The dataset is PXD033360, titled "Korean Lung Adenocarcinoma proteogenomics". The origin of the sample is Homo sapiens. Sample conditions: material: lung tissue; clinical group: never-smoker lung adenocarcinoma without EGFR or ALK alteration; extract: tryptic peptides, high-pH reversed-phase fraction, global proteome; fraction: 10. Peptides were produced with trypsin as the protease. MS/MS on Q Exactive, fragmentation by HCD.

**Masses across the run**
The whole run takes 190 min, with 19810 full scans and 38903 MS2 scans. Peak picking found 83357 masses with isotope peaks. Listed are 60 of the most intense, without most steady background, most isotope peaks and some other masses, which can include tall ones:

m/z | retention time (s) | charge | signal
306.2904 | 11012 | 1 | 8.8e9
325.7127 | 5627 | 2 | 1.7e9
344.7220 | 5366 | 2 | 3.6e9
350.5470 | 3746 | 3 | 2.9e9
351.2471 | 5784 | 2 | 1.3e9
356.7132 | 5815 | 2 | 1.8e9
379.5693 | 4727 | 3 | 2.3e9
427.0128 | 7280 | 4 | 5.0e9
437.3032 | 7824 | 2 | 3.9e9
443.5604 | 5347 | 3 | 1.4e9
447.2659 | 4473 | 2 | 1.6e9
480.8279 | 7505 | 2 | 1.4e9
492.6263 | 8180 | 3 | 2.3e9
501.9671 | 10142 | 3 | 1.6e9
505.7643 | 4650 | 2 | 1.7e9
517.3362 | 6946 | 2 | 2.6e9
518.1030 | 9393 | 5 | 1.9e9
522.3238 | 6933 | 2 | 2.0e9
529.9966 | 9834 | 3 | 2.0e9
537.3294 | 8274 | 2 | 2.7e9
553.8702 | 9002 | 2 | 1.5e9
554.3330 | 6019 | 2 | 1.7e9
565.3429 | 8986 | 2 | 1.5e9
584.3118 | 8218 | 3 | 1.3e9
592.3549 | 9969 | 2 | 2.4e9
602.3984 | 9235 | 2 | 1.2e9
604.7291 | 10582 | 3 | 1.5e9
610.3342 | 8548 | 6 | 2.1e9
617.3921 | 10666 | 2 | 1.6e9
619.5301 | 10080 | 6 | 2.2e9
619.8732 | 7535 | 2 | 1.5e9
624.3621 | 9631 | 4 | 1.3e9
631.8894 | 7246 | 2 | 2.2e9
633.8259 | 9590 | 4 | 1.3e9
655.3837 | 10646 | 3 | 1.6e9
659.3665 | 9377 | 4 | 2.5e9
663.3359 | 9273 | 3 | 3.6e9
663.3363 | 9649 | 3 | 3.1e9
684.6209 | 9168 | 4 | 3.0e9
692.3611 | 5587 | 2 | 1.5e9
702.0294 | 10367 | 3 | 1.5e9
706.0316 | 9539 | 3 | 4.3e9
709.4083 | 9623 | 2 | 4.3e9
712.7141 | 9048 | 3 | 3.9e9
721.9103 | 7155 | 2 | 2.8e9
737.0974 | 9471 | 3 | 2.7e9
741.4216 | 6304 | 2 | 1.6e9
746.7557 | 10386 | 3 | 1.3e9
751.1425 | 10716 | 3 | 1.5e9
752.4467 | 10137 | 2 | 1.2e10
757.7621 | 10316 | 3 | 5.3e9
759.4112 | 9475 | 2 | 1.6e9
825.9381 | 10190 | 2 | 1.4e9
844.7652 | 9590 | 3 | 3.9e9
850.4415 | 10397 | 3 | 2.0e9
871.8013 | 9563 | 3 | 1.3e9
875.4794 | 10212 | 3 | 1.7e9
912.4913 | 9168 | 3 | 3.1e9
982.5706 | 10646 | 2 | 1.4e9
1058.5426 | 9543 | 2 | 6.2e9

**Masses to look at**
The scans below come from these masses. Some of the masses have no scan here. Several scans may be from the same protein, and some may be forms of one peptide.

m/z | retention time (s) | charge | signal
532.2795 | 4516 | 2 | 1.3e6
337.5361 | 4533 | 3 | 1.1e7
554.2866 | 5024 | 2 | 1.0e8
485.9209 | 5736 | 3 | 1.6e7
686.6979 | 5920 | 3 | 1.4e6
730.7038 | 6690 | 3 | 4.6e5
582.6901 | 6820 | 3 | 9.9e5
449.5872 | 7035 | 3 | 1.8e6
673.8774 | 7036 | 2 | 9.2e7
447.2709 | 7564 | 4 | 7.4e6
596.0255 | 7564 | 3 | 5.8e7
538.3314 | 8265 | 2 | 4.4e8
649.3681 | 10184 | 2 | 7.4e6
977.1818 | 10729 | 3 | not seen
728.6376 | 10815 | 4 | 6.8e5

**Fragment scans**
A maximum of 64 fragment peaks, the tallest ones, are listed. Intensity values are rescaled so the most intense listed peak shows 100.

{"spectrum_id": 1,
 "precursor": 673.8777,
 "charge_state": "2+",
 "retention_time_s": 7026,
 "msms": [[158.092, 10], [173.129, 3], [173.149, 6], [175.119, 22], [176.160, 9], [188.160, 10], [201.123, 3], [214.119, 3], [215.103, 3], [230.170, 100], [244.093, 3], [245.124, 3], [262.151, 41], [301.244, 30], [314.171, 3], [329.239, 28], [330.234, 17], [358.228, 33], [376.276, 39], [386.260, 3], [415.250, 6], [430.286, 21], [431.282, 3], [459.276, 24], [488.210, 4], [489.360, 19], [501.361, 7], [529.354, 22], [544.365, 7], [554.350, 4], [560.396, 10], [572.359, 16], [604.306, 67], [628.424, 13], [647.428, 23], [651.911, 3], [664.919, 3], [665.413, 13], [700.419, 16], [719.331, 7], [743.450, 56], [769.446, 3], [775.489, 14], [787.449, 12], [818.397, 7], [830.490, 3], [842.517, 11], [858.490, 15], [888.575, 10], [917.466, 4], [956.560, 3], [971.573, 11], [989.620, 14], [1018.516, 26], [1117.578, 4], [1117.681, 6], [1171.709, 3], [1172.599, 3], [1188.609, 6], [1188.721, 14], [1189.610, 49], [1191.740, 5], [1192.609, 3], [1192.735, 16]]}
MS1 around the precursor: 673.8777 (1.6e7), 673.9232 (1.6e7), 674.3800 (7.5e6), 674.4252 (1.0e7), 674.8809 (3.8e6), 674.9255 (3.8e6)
Candidate peptides:
1) (tmt)-VTVVDVNESR | 0.99
From: UDP-glucose 6-dehydrogenase (UGDH, O60701)
Ion assignments: y1 = 175.119; y2 = 262.151; y5 = 604.306; y6 = 719.331; y7 = 818.397; y8 = 917.466; y9 = 1018.516; b1 = 329.239; b2 = 430.286; b3 = 529.354; b4 = 628.424; b5 = 743.450; b6 = 842.517; b7 = 956.560; y1-NH3 = 158.092; y2-NH3 = 245.124; y4-NH3 = 488.210; a1 = 301.244; a3 = 501.361; internal-VVD = 314.171; whole tag = 230.170
Likely interfering peptide: (tmt)-QTLQSAIK(tmt) (2+, m/z 673.93): y1 = 376.276; b2 = 459.276; y2 = 489.360; y3 = 560.396; b3 = 572.359; y4 = 647.428; b4 = 700.419; y5 = 775.489; b5 = 787.449; b6 = 858.490; y6 = 888.575; b7 = 971.573; y7 = 989.620

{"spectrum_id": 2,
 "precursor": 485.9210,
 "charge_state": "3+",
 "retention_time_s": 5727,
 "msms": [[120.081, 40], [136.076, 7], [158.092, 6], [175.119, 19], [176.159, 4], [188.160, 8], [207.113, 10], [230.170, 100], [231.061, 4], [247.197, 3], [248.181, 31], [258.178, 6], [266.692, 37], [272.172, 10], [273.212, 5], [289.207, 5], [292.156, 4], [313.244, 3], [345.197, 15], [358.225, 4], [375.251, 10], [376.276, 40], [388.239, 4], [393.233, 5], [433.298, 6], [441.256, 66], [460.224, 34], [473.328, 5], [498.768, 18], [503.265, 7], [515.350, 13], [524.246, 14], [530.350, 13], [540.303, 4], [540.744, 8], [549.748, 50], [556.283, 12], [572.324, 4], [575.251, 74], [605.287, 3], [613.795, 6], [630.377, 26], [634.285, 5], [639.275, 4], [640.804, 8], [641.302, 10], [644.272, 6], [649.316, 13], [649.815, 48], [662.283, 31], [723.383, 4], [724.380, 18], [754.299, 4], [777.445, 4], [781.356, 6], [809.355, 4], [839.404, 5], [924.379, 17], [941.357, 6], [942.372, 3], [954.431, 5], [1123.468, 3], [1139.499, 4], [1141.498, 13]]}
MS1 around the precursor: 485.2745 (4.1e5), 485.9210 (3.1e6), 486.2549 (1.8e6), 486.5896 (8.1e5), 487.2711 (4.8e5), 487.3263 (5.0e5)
Candidate peptides:
1) (tmt)-DDDSFDRK(tmt) | 0.99
From: Melanophilin (MLPH, Q9BV36)
Ion assignments: y1 = 376.276; y2(2+) = 266.692; y5(2+) = 441.256; y6(2+) = 498.768; y7(2+) = 556.283; b1 = 345.197; b2 = 460.224; b3 = 575.251; b4 = 662.283; b5 = 809.355; b6 = 924.379; b7(2+) = 540.744; y2-NH3 = 515.350; y2-NH3(2+) = 258.178; y3-NH3 = 630.377; y4-NH3 = 777.445; b4-H2O = 644.272; a4 = 634.285; a5 = 781.356; internal-DD = 231.061; imm F = 120.081; whole tag = 230.170

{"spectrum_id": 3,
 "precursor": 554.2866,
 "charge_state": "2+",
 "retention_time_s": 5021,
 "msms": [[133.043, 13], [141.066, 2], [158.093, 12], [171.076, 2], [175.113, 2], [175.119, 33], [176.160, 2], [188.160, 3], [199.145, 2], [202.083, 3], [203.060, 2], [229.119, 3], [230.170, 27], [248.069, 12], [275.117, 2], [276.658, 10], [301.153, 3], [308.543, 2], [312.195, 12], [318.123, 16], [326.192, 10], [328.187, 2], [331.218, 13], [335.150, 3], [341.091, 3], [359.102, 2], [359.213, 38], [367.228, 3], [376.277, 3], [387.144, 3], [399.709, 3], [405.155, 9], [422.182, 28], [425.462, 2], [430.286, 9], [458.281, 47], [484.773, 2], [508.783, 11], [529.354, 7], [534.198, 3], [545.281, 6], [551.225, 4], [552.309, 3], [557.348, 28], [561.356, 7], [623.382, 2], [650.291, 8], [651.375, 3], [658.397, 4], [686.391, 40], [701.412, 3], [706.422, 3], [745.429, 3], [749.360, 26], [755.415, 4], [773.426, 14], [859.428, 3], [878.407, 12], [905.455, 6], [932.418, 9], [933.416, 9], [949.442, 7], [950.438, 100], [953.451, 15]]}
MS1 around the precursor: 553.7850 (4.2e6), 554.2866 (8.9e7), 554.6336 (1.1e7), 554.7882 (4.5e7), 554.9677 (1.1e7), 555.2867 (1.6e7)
Candidate peptides:
1) (tmt)-EVVESC(cam)R | 0.99
From: UDP-glucose 6-dehydrogenase (UGDH, O60701)
Ion assignments: y1 = 175.119; y2 = 335.150; y3 = 422.182; y4 = 551.225; y5 = 650.291; y6 = 749.360; b1 = 359.213; b2 = 458.281; b3 = 557.348; b4 = 686.391; b5 = 773.426; y1-NH3 = 158.093; y2-NH3 = 318.123; y3-NH3 = 405.155; y4-NH3 = 534.198; b5-H2O = 755.415; a1 = 331.218; a2 = 430.286; a3 = 529.354; a4 = 658.397; a5 = 745.429; prec-H2O(2+) = 545.281; internal-VV = 199.145; internal-VE = 229.119; internal-SC(cam) = 248.069; internal-VVE = 328.187; imm C(cam) = 133.043; whole tag = 230.170

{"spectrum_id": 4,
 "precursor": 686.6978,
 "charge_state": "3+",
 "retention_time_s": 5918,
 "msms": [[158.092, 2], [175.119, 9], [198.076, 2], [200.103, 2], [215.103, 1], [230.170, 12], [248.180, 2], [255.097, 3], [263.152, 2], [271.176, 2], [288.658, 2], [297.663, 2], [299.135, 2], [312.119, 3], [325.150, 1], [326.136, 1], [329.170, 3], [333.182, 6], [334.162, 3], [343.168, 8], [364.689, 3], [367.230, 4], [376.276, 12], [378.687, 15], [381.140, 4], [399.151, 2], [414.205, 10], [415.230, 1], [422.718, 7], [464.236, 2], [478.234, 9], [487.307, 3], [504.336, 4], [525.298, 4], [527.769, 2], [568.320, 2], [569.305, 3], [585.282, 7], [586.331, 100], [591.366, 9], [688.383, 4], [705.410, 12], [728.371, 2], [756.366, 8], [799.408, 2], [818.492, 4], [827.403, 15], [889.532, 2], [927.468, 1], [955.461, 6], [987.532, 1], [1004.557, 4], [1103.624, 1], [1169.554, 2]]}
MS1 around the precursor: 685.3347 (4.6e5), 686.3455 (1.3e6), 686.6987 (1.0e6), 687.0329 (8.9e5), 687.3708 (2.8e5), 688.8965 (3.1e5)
Candidate peptides:
1) (tmt)-HGTC(cam)AAQVDALNSQK(tmt) | 0.99
From: Ribonuclease T2 (RNASET2, O00584)
Ion assignments: y1 = 376.276; y2 = 504.336; y3 = 591.366; y4 = 705.410; y5 = 818.492; y6 = 889.532; y7 = 1004.557; y8 = 1103.624; b1 = 367.230; b3 = 525.298; b3(2+) = 263.152; b4(2+) = 343.168; b5 = 756.366; b5(2+) = 378.687; b6 = 827.403; b6(2+) = 414.205; b7 = 955.461; b7(2+) = 478.234; b8(2+) = 527.769; b9 = 1169.554; b9(2+) = 585.282; y2-NH3 = 487.307; y4-NH3 = 688.383; y7-NH3 = 987.532; b4-H2O(2+) = 334.162; a5 = 728.371; a6 = 799.408; a7 = 927.468; internal-AQ = 200.103; internal-VD = 215.103; whole tag = 230.170

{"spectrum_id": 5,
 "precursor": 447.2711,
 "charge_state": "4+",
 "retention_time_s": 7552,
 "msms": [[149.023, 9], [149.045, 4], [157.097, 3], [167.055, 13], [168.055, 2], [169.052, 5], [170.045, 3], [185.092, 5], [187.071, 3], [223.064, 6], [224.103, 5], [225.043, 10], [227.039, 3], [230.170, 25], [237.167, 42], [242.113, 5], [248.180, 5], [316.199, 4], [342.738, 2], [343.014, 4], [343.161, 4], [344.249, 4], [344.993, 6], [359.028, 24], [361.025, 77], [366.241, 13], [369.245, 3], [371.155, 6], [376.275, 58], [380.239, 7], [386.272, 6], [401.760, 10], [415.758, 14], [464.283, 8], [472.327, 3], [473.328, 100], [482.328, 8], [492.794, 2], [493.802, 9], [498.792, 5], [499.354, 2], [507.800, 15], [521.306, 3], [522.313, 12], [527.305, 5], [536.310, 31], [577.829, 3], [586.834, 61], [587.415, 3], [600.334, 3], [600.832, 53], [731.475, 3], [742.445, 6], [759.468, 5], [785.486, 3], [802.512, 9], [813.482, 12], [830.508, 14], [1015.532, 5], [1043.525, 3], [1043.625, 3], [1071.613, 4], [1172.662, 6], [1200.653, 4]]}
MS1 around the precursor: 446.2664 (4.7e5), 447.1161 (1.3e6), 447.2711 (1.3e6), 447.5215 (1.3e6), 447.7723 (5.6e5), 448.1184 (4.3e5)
Candidate peptides:
1) (tmt)-RIPYAPSGEIPK(tmt) | 0.99
From: UDP-glucose 6-dehydrogenase (UGDH, O60701)
Ion assignments: y1 = 376.275; y2 = 473.328; y2(2+) = 237.167; b1 = 386.272; b2 = 499.354; b4 = 759.468; b4(2+) = 380.239; b5 = 830.508; b5(2+) = 415.758; b6(2+) = 464.283; b7(2+) = 507.800; b8 = 1071.613; b8(2+) = 536.310; b9 = 1200.653; b9(2+) = 600.832; y9-H2O(2+) = 586.834; b2-NH3 = 482.328; b4-NH3 = 742.445; b5-NH3 = 813.482; b7-H2O(2+) = 498.792; b8-H2O(2+) = 527.305; a4 = 731.475; a5 = 802.512; a8 = 1043.625; a9 = 1172.662; internal-PS-CO = 157.097; internal-PS = 185.092; internal-GE = 187.071; internal-PSG-H2O = 224.103; internal-PSG = 242.113; internal-PSGE = 371.155; whole tag = 230.170

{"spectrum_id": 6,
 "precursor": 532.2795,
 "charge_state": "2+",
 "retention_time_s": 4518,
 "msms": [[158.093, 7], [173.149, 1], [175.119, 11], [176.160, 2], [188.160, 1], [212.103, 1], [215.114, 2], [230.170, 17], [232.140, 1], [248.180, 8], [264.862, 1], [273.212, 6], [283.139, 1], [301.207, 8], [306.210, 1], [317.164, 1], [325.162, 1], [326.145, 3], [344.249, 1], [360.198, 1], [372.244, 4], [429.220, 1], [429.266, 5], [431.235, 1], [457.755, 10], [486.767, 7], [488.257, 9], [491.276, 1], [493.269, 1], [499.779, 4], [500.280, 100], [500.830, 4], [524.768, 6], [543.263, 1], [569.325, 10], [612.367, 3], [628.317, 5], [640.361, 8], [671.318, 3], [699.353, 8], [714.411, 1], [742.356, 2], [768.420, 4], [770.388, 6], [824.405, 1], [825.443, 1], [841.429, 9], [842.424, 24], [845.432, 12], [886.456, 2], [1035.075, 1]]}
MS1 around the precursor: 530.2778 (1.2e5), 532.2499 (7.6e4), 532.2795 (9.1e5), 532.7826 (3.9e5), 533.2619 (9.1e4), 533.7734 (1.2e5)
Candidate peptides:
1) (tmt)-AAGM(ox)GAQGR | 0.99
From: Inositol 1,4,5-trisphosphate-gated calcium channel ITPR3 (ITPR3, Q14573)
Ion assignments: y1 = 175.119; y2 = 232.140; y3 = 360.198; y4 = 431.235; y5 = 488.257; b1 = 301.207; b2 = 372.244; b3 = 429.266; y1-NH3 = 158.093; y2-NH3 = 215.114; y7-CH4SO = 628.317; y8-CH4SO = 699.353; b5-CH4SO = 569.325; b6-CH4SO = 640.361; b7-CH4SO = 768.420; b8-CH4SO = 825.443; a1 = 273.212; a2 = 344.249; prec-CH4SO(2+) = 500.280; whole tag = 230.170

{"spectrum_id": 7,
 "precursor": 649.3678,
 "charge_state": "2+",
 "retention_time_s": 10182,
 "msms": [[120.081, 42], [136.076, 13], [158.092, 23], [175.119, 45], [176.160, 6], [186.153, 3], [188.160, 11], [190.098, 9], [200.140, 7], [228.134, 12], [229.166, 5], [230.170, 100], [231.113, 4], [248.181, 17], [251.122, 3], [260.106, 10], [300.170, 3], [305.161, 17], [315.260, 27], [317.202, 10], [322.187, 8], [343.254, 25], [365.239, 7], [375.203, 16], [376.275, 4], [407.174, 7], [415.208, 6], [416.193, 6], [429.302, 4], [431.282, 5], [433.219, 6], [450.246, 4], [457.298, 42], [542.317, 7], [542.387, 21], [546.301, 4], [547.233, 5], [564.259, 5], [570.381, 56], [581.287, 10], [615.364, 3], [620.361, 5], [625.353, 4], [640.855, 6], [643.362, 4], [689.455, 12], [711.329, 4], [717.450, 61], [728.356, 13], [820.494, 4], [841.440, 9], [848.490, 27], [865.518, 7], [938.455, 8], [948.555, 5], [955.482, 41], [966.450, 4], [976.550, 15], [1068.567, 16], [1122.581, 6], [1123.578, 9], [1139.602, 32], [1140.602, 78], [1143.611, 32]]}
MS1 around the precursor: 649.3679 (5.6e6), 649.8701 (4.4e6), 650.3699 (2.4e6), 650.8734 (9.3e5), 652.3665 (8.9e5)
Candidate peptides:
1) (tmt)-INLFMQFR | 0.99
From: Inositol 1,4,5-trisphosphate-gated calcium channel ITPR3 (ITPR3, Q14573)
Ion assignments: y1 = 175.119; y2 = 322.187; y3 = 450.246; y4 = 581.287; y5 = 728.356; y6 = 841.440; y7 = 955.482; b1 = 343.254; b2 = 457.298; b3 = 570.381; b4 = 717.450; b5 = 848.490; b6 = 976.550; y1-NH3 = 158.092; y2-NH3 = 305.161; y3-NH3 = 433.219; y4-NH3 = 564.259; y5-NH3 = 711.329; y7-NH3 = 938.455; a1 = 315.260; a2 = 429.302; a3 = 542.387; a4 = 689.455; a5 = 820.494; a6 = 948.555; prec-NH3(2+) = 640.855; internal-NL-CO = 200.140; internal-NL = 228.134; internal-MQ = 260.106; internal-NLF = 375.203; internal-FMQ = 407.174; imm F = 120.081; whole tag = 230.170

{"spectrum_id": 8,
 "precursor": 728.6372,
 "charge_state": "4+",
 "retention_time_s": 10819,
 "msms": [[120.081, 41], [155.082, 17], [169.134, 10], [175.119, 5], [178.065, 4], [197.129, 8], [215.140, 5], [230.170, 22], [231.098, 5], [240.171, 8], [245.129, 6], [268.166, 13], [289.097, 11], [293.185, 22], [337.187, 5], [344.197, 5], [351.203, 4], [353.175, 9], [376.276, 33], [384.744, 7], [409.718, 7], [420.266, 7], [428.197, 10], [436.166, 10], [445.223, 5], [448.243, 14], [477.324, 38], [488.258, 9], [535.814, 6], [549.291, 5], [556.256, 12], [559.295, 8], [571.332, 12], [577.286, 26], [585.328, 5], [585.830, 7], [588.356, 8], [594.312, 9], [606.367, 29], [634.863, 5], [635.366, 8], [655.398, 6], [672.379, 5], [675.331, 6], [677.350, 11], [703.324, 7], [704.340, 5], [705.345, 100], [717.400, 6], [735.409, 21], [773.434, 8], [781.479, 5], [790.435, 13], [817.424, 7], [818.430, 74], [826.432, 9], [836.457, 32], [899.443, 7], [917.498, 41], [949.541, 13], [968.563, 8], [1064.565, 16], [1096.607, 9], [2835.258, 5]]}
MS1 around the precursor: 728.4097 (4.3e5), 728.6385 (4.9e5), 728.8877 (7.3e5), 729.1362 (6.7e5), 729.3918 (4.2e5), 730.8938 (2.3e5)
Candidate peptides:
1) (tmt)-SMEQIVFPVPGIC(cam)QFLTEETK(tmt) | 0.99
From: Inositol 1,4,5-trisphosphate-gated calcium channel ITPR3 (ITPR3, Q14573)
Ion assignments: y1 = 376.276; y2 = 477.324; y3 = 606.367; y4 = 735.409; y5 = 836.457; y6 = 949.541; y7 = 1096.607; y12(2+) = 826.432; b2 = 448.243; b3 = 577.286; b4 = 705.345; b5 = 818.430; b6 = 917.498; b7 = 1064.565; y3-H2O = 588.356; y4-H2O = 717.400; y12-H2O(2+) = 817.424; a3 = 549.291; a4 = 677.350; a5 = 790.435; internal-PG = 155.082; internal-PV-CO = 169.134; internal-PV = 197.129; internal-LT = 215.140; internal-TE = 231.098; internal-FP = 245.129; internal-PGI = 268.166; internal-C(cam)Q = 289.097; internal-VFP = 344.197; internal-PVPG = 351.203; internal-PGIC(cam) = 428.197; internal-C(cam)QF = 436.166; internal-PGIC(cam)Q = 556.256; internal-PGIC(cam)QF = 703.324; imm F = 120.081; whole tag = 230.170

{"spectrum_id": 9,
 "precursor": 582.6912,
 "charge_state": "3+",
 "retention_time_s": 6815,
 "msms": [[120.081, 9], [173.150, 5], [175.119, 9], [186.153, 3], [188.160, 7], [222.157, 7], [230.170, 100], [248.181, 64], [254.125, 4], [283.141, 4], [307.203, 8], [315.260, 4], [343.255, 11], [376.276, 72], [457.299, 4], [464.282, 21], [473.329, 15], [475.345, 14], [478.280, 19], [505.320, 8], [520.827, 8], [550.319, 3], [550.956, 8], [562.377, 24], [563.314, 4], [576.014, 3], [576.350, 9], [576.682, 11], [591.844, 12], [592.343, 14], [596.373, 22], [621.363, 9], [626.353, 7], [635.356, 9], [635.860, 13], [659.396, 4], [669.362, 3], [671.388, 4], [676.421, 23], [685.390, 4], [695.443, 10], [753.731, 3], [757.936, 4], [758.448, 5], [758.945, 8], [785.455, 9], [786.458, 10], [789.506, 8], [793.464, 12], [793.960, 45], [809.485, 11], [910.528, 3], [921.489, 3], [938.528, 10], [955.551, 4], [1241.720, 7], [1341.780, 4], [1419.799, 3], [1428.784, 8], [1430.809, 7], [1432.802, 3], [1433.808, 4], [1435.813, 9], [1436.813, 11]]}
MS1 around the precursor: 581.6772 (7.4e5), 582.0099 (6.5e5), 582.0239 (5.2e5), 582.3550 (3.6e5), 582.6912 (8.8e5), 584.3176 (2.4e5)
Candidate peptides:
1) (tmt)-INRVNELNSVK(tmt) via the M+2 peak | 0.99
From: Aftiphilin (AFTPH, Q6ULP2)
Ion assignments: y1 = 376.276; y2 = 475.345; y3 = 562.377; y4 = 676.421; y5 = 789.506; b1 = 343.255; b2 = 457.299; b3(2+) = 307.203; b6 = 955.551; b6(2+) = 478.280; b8(2+) = 591.844; b9(2+) = 635.356; y4-NH3 = 659.396; b3-NH3 = 596.373; b4-NH3 = 695.443; b5-NH3 = 809.485; b6-NH3 = 938.528; b9-H2O(2+) = 626.353; a1 = 315.260; prec-H2O(3+) = 576.014; prec-NH3(3+) = 576.350; whole tag = 230.170; prec-NH3(3+) iso1 = 576.682; b8(2+) iso1 = 592.343; b9(2+) iso1 = 635.860

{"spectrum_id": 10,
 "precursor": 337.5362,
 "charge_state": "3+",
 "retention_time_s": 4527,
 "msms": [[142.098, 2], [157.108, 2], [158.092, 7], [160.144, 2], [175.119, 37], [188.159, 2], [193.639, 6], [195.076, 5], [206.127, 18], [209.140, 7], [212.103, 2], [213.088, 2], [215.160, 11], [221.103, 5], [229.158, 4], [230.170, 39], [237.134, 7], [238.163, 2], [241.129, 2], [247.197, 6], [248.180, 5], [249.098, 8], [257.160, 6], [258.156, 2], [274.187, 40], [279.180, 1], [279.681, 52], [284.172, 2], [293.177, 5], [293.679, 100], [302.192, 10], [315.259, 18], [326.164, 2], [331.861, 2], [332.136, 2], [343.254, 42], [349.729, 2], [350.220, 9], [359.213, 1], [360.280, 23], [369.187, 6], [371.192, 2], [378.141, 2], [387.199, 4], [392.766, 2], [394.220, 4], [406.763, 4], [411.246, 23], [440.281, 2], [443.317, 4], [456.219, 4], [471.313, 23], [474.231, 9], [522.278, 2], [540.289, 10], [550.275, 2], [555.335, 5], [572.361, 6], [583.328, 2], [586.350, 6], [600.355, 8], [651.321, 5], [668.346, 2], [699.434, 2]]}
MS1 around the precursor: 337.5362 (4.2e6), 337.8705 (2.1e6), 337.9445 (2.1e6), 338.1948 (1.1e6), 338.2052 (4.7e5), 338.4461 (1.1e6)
Candidate peptides:
1) (tmt)-IDGALHR | 0.75
From: tRNA methyltransferase 10 homolog C (TRMT10C, Q7L0Y3), if the peptide is right
Ion assignments: y1 = 175.119; y6 = 668.346; b1 = 343.254; y1-H2O = 157.108; y1-NH3 = 158.092; y6-NH3 = 651.321; y6-NH3(2+) = 326.164; a1 = 315.259; prec-NH3(3+) = 331.861; whole tag = 230.170

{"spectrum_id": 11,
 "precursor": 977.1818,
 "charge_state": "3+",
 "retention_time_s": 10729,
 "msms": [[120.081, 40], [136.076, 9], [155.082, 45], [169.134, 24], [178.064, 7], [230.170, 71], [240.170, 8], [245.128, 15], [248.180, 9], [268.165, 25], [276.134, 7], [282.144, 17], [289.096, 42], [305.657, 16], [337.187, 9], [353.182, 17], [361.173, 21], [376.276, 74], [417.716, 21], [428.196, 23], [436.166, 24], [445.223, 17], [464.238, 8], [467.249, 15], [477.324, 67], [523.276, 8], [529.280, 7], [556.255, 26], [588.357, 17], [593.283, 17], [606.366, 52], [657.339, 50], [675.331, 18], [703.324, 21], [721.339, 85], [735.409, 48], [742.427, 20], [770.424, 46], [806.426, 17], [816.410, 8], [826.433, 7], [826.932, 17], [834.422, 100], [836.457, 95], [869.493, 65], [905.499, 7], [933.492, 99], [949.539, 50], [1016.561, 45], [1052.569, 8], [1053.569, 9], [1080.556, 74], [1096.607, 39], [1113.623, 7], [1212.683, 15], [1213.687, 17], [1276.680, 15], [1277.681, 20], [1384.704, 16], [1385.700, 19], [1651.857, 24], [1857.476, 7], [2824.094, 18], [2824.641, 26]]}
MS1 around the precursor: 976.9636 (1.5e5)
Candidate peptides:
1) (tmt)-SM(ox)EQIVFPVPGIC(cam)QFLTEETK(tmt) via the M+2 peak | 0.99
From: Inositol 1,4,5-trisphosphate-gated calcium channel ITPR3 (ITPR3, Q14573)
Ion assignments: y1 = 376.276; y2 = 477.324; y3 = 606.366; y4 = 735.409; y5 = 836.457; y6 = 949.539; y7 = 1096.607; y9 = 1384.704; y12 = 1651.857; y12(2+) = 826.433; b2 = 464.238; b3 = 593.283; b4 = 721.339; b5 = 834.422; b6 = 933.492; b7 = 1080.556; b9 = 1276.680; y3-H2O = 588.357; b3-CH4SO = 529.280; b4-CH4SO = 657.339; b4-H2O = 703.324; b5-CH4SO = 770.424; b5-H2O = 816.410; b6-CH4SO = 869.493; b7-CH4SO = 1016.561; b9-CH4SO = 1212.683; a5 = 806.426; a6 = 905.499; a7 = 1052.569; internal-PG = 155.082; internal-FP = 245.128; internal-PGI = 268.165; internal-QF = 276.134; internal-C(cam)Q = 289.096; internal-PGIC(cam) = 428.196; internal-C(cam)QF = 436.166; internal-PGIC(cam)Q = 556.255; imm F = 120.081; whole tag = 230.170; y12(2+) iso1 = 826.932; a7 iso1 = 1053.569; b9-CH4SO iso1 = 1213.687; b9 iso1 = 1277.681; y9 iso1 = 1385.700

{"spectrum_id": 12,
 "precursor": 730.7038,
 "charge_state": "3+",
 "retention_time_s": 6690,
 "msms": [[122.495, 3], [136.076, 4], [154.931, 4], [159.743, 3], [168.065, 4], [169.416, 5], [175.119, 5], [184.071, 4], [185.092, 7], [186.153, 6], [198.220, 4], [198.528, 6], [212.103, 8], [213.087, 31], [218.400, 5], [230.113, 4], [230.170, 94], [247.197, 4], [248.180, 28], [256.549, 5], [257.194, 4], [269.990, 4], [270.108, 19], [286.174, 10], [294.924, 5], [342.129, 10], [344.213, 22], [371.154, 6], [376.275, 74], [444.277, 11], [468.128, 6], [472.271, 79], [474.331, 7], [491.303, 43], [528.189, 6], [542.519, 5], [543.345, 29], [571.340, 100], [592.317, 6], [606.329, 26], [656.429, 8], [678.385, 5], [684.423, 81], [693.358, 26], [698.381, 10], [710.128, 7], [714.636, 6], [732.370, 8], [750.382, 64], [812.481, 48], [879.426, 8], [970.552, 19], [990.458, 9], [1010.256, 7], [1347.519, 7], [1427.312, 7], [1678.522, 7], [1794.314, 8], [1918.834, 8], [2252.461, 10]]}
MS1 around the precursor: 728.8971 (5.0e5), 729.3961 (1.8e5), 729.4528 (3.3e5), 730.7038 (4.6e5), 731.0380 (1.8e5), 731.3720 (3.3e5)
Candidate peptides:
1) (tmt)-NQVIQTGPDEEGSDDK(tmt) | 0.99
From: Importin-7 (IPO7, O95373)
Ion assignments: y1 = 376.275; y2 = 491.303; y3 = 606.329; y4 = 693.358; y5 = 750.382; y6 = 879.426; b1 = 344.213; b2 = 472.271; b3 = 571.340; b4 = 684.423; b5 = 812.481; b7 = 970.552; y5-H2O = 732.370; y7-H2O = 990.458; a2 = 444.277; a3 = 543.345; a4 = 656.429; internal-PD-CO = 185.092; internal-QT-H2O = 212.103; internal-PD = 213.087; internal-QT = 230.113; internal-GPD = 270.108; internal-PDE = 342.129; internal-TGPD = 371.154; whole tag = 230.170

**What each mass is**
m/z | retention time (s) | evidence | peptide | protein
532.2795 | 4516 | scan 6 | (tmt)-AAGM(ox)GAQGR | ITPR3
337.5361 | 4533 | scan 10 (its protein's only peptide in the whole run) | (tmt)-IDGALHR (uncertain) | TRMT10C, if the peptide is right (rests on one peptide)
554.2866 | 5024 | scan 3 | (tmt)-EVVESC(cam)R | UGDH
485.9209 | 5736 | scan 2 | (tmt)-DDDSFDRK(tmt) | MLPH
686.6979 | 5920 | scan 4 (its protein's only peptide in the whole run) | (tmt)-HGTC(cam)AAQVDALNSQK(tmt) | RNASET2 (rests on one peptide)
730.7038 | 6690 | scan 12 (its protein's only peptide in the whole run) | (tmt)-NQVIQTGPDEEGSDDK(tmt) | IPO7 (rests on one peptide)
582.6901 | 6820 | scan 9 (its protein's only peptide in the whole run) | (tmt)-INRVNELNSVK(tmt) via the M+2 peak | AFTPH (rests on one peptide)
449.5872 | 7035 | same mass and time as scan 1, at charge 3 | (tmt)-VTVVDVNESR | UGDH
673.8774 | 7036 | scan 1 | (tmt)-VTVVDVNESR | UGDH
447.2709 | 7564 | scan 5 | (tmt)-RIPYAPSGEIPK(tmt) | UGDH
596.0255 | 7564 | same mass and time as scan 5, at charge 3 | (tmt)-RIPYAPSGEIPK(tmt) | UGDH
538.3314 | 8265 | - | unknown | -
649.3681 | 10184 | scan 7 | (tmt)-INLFMQFR | ITPR3
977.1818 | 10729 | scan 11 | (tmt)-SM(ox)EQIVFPVPGIC(cam)QFLTEETK(tmt) via the M+2 peak | ITPR3
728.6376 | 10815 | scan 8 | (tmt)-SMEQIVFPVPGIC(cam)QFLTEETK(tmt) | ITPR3

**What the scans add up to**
- Scans 1, 3 and 5: 3 peptides of UDP-glucose 6-dehydrogenase (UGDH, O60701). These scans cover residues 32-41, 59-65 and 470-481 of its 494 residues.
- Scans 6, 7, 8 and 11: 3 peptides of Inositol 1,4,5-trisphosphate-gated calcium channel ITPR3 (ITPR3, Q14573). These scans cover residues 221-228, 332-340 and 2132-2152 of its 2671 residues.